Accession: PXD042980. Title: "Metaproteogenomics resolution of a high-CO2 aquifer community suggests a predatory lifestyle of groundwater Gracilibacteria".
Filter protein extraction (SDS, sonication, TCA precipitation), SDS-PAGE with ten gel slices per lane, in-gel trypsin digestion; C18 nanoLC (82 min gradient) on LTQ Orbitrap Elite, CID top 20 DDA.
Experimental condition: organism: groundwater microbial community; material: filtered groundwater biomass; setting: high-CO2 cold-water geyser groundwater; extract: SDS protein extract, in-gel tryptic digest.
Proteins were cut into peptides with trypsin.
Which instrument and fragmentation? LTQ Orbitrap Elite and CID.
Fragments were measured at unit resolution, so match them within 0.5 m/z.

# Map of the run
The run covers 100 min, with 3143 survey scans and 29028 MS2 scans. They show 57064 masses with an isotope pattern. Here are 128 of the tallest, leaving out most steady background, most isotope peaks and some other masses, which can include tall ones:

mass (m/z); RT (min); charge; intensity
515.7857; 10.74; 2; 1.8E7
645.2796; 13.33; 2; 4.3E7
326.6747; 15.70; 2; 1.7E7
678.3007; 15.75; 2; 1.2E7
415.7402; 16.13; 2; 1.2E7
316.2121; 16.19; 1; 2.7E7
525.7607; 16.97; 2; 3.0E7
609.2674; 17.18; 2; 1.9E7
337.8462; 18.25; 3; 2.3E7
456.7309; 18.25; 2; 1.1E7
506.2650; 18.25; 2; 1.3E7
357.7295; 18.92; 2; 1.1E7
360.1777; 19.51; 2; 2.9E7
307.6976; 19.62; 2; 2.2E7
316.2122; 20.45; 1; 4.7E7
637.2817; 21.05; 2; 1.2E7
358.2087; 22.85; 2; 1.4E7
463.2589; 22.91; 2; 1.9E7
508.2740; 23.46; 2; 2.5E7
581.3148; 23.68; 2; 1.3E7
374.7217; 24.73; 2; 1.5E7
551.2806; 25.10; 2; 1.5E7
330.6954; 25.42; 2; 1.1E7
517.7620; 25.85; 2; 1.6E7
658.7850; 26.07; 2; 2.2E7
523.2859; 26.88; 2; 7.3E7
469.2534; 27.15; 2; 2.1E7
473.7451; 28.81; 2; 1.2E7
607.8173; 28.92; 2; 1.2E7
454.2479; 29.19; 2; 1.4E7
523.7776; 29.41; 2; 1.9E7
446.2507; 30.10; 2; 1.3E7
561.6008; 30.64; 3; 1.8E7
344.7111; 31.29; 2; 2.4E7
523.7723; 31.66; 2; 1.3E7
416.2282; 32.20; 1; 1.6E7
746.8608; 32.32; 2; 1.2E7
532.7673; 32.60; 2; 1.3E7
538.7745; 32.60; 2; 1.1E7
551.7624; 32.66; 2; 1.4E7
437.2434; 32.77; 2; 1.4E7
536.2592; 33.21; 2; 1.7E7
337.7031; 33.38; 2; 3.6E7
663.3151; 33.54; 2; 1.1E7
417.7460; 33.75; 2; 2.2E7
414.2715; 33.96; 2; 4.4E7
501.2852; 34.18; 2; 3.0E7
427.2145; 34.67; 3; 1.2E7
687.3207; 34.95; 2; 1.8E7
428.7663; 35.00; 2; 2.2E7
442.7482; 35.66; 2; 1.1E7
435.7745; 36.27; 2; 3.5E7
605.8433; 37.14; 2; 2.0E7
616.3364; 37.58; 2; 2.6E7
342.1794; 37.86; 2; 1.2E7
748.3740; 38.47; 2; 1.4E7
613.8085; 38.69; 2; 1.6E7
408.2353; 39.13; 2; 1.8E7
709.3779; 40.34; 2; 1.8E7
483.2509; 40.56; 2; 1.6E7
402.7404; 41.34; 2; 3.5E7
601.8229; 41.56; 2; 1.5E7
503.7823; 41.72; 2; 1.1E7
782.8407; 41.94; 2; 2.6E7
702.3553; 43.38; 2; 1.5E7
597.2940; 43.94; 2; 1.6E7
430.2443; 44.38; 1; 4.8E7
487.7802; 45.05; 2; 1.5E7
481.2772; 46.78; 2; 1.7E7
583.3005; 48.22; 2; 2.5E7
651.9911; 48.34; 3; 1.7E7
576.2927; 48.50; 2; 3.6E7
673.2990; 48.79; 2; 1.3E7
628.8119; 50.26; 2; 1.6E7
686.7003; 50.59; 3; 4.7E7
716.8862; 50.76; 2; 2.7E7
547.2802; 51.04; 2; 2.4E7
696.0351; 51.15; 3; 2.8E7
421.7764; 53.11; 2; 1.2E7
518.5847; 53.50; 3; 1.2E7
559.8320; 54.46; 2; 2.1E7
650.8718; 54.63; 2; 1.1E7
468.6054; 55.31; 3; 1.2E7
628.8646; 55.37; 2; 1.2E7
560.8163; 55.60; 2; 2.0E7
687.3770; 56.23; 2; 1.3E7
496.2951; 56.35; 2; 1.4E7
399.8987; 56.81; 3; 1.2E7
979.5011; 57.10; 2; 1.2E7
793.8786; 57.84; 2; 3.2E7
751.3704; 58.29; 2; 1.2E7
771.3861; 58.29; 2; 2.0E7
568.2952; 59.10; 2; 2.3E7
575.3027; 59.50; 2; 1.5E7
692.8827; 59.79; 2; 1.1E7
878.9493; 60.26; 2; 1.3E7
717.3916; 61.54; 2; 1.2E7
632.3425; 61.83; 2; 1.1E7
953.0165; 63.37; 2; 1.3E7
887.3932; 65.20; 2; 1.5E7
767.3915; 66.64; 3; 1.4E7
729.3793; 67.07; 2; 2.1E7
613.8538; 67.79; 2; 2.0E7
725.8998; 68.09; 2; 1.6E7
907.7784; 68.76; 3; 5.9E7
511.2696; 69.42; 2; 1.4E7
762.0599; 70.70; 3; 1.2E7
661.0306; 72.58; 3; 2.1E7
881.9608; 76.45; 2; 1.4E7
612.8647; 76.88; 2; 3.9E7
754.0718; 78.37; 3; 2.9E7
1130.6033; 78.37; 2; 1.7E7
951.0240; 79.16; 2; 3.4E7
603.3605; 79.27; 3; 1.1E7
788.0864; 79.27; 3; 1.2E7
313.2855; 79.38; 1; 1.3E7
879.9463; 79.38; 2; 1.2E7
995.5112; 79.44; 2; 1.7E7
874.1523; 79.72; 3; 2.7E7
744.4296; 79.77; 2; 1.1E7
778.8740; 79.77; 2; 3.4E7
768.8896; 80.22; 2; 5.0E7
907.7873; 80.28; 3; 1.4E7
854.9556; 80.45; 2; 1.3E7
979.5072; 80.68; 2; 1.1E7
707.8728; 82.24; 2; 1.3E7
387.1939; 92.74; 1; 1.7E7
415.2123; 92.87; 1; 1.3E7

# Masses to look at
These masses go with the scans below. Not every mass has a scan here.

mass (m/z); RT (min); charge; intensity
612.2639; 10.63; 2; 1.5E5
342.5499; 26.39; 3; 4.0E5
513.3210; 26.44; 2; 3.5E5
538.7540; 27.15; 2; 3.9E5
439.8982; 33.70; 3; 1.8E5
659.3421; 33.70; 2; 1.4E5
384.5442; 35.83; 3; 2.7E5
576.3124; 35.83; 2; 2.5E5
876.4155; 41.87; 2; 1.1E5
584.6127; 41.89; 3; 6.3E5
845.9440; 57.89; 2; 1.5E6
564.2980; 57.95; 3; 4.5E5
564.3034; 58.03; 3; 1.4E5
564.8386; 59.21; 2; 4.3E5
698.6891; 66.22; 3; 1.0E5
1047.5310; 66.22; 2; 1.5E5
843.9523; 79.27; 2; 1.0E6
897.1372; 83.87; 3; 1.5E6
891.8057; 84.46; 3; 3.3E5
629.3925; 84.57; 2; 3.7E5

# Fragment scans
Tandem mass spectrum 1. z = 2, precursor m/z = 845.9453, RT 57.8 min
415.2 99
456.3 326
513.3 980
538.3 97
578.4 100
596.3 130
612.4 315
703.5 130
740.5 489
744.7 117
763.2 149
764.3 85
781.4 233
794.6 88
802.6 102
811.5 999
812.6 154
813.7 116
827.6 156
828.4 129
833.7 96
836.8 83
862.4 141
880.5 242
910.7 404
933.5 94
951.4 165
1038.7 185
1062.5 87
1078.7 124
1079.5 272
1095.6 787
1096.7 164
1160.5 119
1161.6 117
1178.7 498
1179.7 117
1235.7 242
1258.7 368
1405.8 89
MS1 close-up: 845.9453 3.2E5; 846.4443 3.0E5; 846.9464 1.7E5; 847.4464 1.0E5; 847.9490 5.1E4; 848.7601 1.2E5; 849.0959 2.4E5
Top candidate: SPTFYGQVAQVGPLAR
Probability correct: 99%
Fragment assignments: b4-H2O 415.2, y4 456.3, y5 513.3, b5-H2O 578.4, b5 596.3, y6 612.4, y13^2 703.5, y7 740.5, b7 781.4, y15^2 802.6, y8 811.5, y8 13C 812.6, b8-H2O 862.4, b8 880.5, y9 910.7, b9-H2O 933.5, b9 951.4, y10 1038.7, b10-NH3 1062.5, y11-NH3 1078.7, b10 1079.5, y11 1095.6, y11 13C 1096.7, b11 1178.7, b11 13C 1179.7, b12 1235.7, y12 1258.7, y13 1405.8

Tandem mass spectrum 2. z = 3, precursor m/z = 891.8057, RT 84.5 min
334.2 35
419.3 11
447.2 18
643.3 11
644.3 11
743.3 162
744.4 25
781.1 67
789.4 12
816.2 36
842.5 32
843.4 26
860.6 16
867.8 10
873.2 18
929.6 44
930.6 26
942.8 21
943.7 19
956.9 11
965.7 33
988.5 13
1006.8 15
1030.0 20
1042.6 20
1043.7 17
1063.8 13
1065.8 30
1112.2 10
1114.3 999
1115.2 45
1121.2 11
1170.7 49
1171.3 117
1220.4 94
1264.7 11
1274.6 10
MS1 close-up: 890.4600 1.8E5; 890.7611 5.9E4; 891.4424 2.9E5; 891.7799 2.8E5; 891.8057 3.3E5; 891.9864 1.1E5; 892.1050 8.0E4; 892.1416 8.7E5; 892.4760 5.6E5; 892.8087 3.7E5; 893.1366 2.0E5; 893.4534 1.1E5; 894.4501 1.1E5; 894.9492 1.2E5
Top candidate: AYVLPAEANLMAVTHYLEALDLQK
Probability correct: 90%
Fragment assignments: b3 334.2, b4 447.2, y20^3 743.3, y21^3 781.1, y17^2 965.7, b10 1042.6, b10 13C 1043.7, y19^2 1065.8, y20^2 1114.3, y21^2 1170.7, y22^2 1220.4

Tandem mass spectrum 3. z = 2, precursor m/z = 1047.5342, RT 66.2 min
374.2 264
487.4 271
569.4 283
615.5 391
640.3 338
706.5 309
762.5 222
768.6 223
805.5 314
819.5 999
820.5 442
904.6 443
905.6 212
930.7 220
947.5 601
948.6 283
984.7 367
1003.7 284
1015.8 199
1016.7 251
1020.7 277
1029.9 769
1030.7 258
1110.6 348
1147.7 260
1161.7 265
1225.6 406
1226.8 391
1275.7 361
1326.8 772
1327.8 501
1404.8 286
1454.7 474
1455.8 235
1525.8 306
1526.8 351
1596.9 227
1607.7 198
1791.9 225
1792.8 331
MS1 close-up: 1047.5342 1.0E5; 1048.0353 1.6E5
Top candidate: ALEALAAQADYQSFQLAGAR
Probability correct: 90%
Fragment assignments: y4 374.2, y5 487.4, b6 569.4, y6 615.5, b7 640.3, y7 762.5, b8 768.6, y12 1326.8, y12 13C 1327.8, y13 1454.7, y13 13C 1455.8, y14 1525.8, y14 13C 1526.8, y15 1596.9, b15 1607.7, b17 1791.9

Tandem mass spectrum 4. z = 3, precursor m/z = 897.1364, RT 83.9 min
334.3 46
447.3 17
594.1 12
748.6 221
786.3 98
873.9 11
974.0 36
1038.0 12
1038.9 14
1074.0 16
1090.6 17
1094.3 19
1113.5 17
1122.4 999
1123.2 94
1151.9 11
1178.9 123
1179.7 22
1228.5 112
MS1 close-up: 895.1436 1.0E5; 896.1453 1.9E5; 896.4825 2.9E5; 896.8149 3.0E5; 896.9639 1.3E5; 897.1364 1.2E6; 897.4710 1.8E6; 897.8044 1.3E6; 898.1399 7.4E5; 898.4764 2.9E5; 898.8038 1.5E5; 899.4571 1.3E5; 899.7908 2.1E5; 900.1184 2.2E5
Against scan 2, this peptide measures about 15.99 Da heavier. The peaks in common include scan 2's b3 and b4. Moved by the same mass, divided by the ion's charge: scan 2's y17^2 to 974.0, y20^2 to 1122.4, y20^3 to 748.6, y21^2 to 1178.9, y21^3 to 786.3.
Top candidate: AYVLPAEANLM(+15.99)AVTHYLEALDLQK
Probability correct: 90%
Fragment assignments: b3 334.3, b4 447.3, y20^3 748.6, y21^3 786.3, y17^2 974.0, y20^2 1122.4, y21^2 1178.9, y22^2 1228.5

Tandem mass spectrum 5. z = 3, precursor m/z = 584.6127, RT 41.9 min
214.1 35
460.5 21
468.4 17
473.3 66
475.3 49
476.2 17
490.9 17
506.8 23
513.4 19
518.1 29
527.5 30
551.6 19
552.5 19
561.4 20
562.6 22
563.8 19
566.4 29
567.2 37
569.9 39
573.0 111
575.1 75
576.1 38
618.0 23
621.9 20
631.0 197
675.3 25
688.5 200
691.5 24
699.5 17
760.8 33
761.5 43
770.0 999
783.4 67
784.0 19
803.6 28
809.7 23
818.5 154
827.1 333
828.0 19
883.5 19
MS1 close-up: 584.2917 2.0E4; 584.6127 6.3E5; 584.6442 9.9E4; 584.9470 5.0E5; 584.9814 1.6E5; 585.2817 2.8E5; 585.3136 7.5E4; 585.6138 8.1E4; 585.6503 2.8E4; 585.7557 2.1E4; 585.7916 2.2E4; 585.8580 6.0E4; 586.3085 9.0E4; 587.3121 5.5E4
Top candidate: VNYDTFETNEALHAK
Probability correct: 99%
Fragment assignments: b2 214.1, b4-NH3 475.3, b4-NH3 13C 476.2, y9^2 506.8, y11^2 631.0, y12^2 688.5, y13^2 770.0, b14^2 803.6, y14^2 827.1, y8 883.5

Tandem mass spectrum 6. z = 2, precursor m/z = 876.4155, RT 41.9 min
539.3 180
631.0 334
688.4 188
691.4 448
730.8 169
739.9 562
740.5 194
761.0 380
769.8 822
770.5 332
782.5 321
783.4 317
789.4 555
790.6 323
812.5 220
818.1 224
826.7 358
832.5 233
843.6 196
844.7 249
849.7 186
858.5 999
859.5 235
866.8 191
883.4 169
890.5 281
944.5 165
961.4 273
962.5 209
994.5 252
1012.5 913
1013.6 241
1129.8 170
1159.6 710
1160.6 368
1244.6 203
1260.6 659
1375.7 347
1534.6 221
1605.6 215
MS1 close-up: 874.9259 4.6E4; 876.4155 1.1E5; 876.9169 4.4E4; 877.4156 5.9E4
Same neutral mass as scan 5, at another charge and at about the same time. Shared peaks include scan 5's y8, y11^2, y12^2, y13^2 and y14^2.
Top candidate: VNYDTFETNEALHAK
Probability correct: 99%
Fragment assignments: y5 539.3, y11^2 631.0, y12^2 688.4, b6 740.5, y13^2 769.8, y7 782.5, y14^2 826.7, y8 883.4, y9-H2O 994.5, y9 1012.5, y9 13C 1013.6, y10 1159.6, y10 13C 1160.6, y11 1260.6, y12 1375.7, b13 1534.6, b14 1605.6

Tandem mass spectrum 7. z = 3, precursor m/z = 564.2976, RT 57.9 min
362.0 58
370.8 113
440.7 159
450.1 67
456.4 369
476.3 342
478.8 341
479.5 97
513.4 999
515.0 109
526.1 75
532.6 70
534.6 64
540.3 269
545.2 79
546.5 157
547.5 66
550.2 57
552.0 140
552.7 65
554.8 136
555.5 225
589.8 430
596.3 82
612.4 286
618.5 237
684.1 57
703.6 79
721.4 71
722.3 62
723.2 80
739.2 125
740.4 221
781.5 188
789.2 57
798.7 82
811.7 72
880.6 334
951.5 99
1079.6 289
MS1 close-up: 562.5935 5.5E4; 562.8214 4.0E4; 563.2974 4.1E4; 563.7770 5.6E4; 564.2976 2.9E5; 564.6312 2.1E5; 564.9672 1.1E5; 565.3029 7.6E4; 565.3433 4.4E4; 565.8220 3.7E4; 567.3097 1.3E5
Same neutral mass as scan 1, in a different charge state and at about the same time. Shared peaks include scan 1's b9, b10, y4, y5, y6, y7, y8 and y13^2.
Top candidate: SPTFYGQVAQVGPLAR
Probability correct: 90%
Fragment assignments: y7^2 370.8, b8^2 440.7, y4 456.4, b9^2 476.3, y5 513.4, b10^2 540.3, b11^2 589.8, b5 596.3, y6 612.4, b12^2 618.5, y13^2 703.6, b14^2 723.2, y7 740.4, b7 781.5, y8 811.7, b8 880.6, b9 951.5, b10 1079.6

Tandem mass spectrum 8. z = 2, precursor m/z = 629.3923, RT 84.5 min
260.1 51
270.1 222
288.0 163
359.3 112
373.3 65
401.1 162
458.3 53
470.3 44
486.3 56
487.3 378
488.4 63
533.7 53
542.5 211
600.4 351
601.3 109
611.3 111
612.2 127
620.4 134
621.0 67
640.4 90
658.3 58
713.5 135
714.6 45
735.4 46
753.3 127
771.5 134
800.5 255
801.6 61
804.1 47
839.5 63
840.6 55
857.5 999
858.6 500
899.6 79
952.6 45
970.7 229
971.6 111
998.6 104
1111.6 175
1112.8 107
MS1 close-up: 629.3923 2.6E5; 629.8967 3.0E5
Top candidate: SSLLGSLLQVLK
Probability correct: 99%
Fragment assignments: b3-H2O 270.1, b3 288.0, y3 359.3, a4 373.3, b4 401.1, b5 458.3, y4-NH3 470.3, y4 487.3, y4 13C 488.4, y10^2 542.5, y5 600.4, y5 13C 601.3, prec-H2O^2 620.4, b7-H2O 640.4, b7 658.3, y6 713.5, y6 13C 714.6, b8-H2O 753.3, b8 771.5, y7 800.5, y7 13C 801.6, y8-H2O 839.5, y8 857.5, y8 13C 858.6, b9 899.6, y9-H2O 952.6, y9 970.7, y9 13C 971.6, b10 998.6, b11 1111.6, b11 13C 1112.8

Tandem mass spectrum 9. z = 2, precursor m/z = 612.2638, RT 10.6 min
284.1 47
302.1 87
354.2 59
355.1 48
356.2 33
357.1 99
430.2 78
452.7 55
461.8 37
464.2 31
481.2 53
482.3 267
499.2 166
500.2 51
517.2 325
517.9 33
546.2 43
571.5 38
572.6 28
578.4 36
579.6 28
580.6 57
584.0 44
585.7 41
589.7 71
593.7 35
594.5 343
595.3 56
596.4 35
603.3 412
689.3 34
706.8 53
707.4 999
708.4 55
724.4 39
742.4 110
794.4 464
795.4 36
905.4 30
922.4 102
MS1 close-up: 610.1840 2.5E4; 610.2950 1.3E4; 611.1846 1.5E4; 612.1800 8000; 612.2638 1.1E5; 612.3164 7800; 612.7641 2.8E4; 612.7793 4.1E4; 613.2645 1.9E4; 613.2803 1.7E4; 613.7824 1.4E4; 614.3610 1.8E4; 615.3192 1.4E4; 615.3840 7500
Top candidate: DGEQSPGASM(+15.99)TK
Probability correct: 90%
Fragment assignments: b3-H2O 284.1, b3 302.1, y7^2 354.2, b4 430.2, y9^2 461.8, y4-H2O 464.2, y4 482.3, b5-H2O 499.2, b5 517.2, prec-H2O^2 603.3, y7-H2O 689.3, y7 707.4, y7 13C 708.4, b8-H2O 724.4, b8 742.4, y8 794.4, y8 13C 795.4, y9-NH3 905.4, y9 922.4

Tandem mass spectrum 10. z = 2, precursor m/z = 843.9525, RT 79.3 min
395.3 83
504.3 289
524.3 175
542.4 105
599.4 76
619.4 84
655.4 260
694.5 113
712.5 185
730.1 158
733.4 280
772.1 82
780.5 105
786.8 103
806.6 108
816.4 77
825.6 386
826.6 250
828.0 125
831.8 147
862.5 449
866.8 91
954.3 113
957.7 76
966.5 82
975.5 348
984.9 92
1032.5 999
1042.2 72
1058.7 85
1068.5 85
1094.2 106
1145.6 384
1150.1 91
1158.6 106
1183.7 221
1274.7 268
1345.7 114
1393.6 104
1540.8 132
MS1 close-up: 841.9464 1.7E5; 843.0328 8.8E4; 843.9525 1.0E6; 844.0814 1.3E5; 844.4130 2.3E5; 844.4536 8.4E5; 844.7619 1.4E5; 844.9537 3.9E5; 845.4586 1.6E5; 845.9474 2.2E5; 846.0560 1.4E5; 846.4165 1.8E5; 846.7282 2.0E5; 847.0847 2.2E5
Top candidate: EVLAELGLENDPLFK
Probability correct: 99%
Fragment assignments: b4-H2O 395.3, y4 504.3, b5-H2O 524.3, b5 542.4, y5 619.4, b6 655.4, b7-H2O 694.5, b7 712.5, y13^2 730.1, y6 733.4, b8 825.6, b8 13C 826.6, y7 862.5, y8-H2O 957.7, y8 975.5, y9 1032.5, b10 1068.5, y10 1145.6, b11 1183.7, y11 1274.7, y12 1345.7, b14 1540.8

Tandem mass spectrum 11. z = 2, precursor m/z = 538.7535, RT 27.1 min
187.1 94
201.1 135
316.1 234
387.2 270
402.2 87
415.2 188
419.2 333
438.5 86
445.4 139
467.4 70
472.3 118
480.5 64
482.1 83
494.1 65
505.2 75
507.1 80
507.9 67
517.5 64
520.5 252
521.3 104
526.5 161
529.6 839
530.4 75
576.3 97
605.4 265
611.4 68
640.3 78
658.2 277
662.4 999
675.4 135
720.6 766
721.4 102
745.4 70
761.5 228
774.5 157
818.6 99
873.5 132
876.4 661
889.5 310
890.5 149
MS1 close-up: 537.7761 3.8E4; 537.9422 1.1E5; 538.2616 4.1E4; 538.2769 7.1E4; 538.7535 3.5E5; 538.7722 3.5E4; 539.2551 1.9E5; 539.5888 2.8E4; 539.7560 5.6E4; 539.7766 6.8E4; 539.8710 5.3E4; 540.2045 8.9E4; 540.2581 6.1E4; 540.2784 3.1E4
Top candidate: AEDVGWSANK
Probability correct: 99%
Fragment assignments: b2 201.1, b3 316.1, a4 387.2, y4-NH3 402.2, b4 415.2, y4 419.2, b5 472.3, prec-H2O^2 529.6, y5 605.4, b6-H2O 640.3, b6 658.2, y6 662.4, b7 745.4, y7 761.5, y8 876.4

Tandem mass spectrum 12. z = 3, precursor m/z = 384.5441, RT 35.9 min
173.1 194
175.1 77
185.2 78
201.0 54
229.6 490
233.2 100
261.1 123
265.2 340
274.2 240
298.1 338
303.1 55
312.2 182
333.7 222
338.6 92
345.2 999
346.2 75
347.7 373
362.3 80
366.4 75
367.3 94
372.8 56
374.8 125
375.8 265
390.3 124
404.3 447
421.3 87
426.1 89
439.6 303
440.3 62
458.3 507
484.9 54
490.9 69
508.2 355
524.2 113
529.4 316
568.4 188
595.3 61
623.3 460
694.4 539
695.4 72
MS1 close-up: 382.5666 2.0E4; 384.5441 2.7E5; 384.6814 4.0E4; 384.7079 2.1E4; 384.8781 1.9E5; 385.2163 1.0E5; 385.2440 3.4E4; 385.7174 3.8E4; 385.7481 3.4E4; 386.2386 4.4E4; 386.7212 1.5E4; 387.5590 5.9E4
Top candidate: DAHEAVALAVR
Probability correct: 99%
Fragment assignments: y3^2 173.1, y1 175.1, y5^2 265.2, y2 274.2, b6-H2O^2 303.1, b6^2 312.2, b7-H2O^2 338.6, y3 345.2, b7^2 347.7, b8^2 404.3, b9^2 439.6, y4 458.3, b5 524.2, y5 529.4, b6 623.3, b7 694.4, b7 13C 695.4

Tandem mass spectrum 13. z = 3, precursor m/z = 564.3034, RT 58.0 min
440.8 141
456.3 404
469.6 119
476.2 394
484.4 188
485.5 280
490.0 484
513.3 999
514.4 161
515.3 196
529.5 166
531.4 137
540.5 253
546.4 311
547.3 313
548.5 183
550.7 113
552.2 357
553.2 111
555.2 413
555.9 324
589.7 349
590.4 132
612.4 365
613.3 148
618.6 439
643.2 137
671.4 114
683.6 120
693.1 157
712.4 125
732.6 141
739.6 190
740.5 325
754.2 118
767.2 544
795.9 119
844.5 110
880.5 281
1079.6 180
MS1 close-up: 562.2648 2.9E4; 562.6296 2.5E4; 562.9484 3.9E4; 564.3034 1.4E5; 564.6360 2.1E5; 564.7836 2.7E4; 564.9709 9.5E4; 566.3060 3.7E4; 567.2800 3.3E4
The same neutral mass as scan 1, in a different charge state and at about the same time. Recurring here: that scan's b8, b10, y4, y5, y6 and y7.
Top candidate: SPTFYGQVAQVGPLAR
Probability correct: 90%
Fragment assignments: b8^2 440.8, y4 456.3, b9^2 476.2, y5 513.3, y5 13C 514.4, b10-H2O^2 531.4, b10^2 540.5, b11^2 589.7, y6 612.4, y6 13C 613.3, b12^2 618.6, y7 740.5, y14^2 754.2, b8 880.5, b10 1079.6

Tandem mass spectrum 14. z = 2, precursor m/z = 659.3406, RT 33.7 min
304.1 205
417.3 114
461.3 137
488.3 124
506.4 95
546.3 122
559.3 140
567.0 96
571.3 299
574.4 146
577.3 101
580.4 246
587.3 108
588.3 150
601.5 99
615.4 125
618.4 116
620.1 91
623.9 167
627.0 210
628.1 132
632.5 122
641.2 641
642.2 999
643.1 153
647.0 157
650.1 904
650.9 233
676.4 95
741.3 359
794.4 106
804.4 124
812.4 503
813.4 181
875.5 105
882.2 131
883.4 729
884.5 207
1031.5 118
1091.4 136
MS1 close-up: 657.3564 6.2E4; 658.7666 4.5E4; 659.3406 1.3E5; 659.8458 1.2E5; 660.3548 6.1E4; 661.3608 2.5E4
Top candidate: ASYLAAVAHGTEK
Probability correct: 99%
Fragment assignments: b3-H2O 304.1, b5-H2O 488.3, b6-H2O 559.3, y5 571.3, b6 577.3, y11^2 580.4, y12^2 623.9, y6 642.2, y6 13C 643.1, prec-H2O^2 650.1, b7 676.4, y7 741.3, y8-H2O 794.4, y8 812.4, y8 13C 813.4, y9 883.4

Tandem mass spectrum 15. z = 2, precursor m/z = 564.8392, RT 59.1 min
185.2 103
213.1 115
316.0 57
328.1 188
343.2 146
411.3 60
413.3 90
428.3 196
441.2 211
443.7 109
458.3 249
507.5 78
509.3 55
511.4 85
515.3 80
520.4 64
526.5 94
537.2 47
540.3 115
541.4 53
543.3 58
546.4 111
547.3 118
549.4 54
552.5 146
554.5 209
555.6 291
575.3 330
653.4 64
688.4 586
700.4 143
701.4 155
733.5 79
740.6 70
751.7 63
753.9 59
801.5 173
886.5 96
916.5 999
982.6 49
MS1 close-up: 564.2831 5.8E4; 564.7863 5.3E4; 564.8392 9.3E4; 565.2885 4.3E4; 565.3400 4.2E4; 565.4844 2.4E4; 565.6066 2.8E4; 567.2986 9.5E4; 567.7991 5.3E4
Top candidate: VIDLIM(+15.99)PIAK
Probability correct: 99%
Fragment assignments: a2 185.2, b2 213.1, b3 328.1, y4-NH3 411.3, a4 413.3, y4 428.3, b4 441.2, y9^2 515.3, b5 554.5, y5 575.3, y6 688.4, b6 701.4, y7 801.5, y8 916.5, b9 982.6

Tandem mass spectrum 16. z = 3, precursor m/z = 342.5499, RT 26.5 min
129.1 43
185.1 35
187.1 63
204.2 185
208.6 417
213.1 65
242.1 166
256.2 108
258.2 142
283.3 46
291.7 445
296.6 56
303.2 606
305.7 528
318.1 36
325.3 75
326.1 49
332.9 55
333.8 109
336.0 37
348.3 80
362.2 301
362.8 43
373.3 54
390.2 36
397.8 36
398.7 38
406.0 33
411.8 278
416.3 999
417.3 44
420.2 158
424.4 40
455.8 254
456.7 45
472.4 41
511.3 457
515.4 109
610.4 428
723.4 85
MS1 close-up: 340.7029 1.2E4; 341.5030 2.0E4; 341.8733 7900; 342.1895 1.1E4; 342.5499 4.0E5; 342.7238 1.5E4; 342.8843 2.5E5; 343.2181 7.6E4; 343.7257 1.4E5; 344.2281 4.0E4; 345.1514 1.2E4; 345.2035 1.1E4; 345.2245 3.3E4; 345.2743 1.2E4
Top candidate: GQ(+0.98)KPVVLVGK
Probability correct: 95%
Fragment assignments: y1-H2O 129.1, b2 187.1, y2 204.2, y4^2 208.6, b5^2 256.2, y5^2 258.2, y3 303.2, b6^2 305.7, b7^2 362.2, b8^2 411.8, y4 416.3, y4 13C 417.3, y8^2 420.2, b5 511.3, y5 515.4, b6 610.4, b7 723.4

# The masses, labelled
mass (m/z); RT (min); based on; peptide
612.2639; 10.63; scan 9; DGEQSPGASM(+15.99)TK
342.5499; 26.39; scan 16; GQ(+0.98)KPVVLVGK
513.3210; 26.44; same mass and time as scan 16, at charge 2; GQ(+0.98)KPVVLVGK
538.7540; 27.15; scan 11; AEDVGWSANK
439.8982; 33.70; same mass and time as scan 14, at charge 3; ASYLAAVAHGTEK
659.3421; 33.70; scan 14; ASYLAAVAHGTEK
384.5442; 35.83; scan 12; DAHEAVALAVR
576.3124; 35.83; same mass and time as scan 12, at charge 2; DAHEAVALAVR
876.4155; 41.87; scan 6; VNYDTFETNEALHAK
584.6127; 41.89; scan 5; VNYDTFETNEALHAK
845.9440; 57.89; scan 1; SPTFYGQVAQVGPLAR
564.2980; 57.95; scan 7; SPTFYGQVAQVGPLAR
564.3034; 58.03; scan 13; SPTFYGQVAQVGPLAR
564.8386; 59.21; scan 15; VIDLIM(+15.99)PIAK
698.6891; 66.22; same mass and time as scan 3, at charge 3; ALEALAAQADYQSFQLAGAR
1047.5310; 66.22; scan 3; ALEALAAQADYQSFQLAGAR
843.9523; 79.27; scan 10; EVLAELGLENDPLFK
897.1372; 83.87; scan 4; AYVLPAEANLM(+15.99)AVTHYLEALDLQK
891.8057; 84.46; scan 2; AYVLPAEANLMAVTHYLEALDLQK
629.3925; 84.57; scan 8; SSLLGSLLQVLK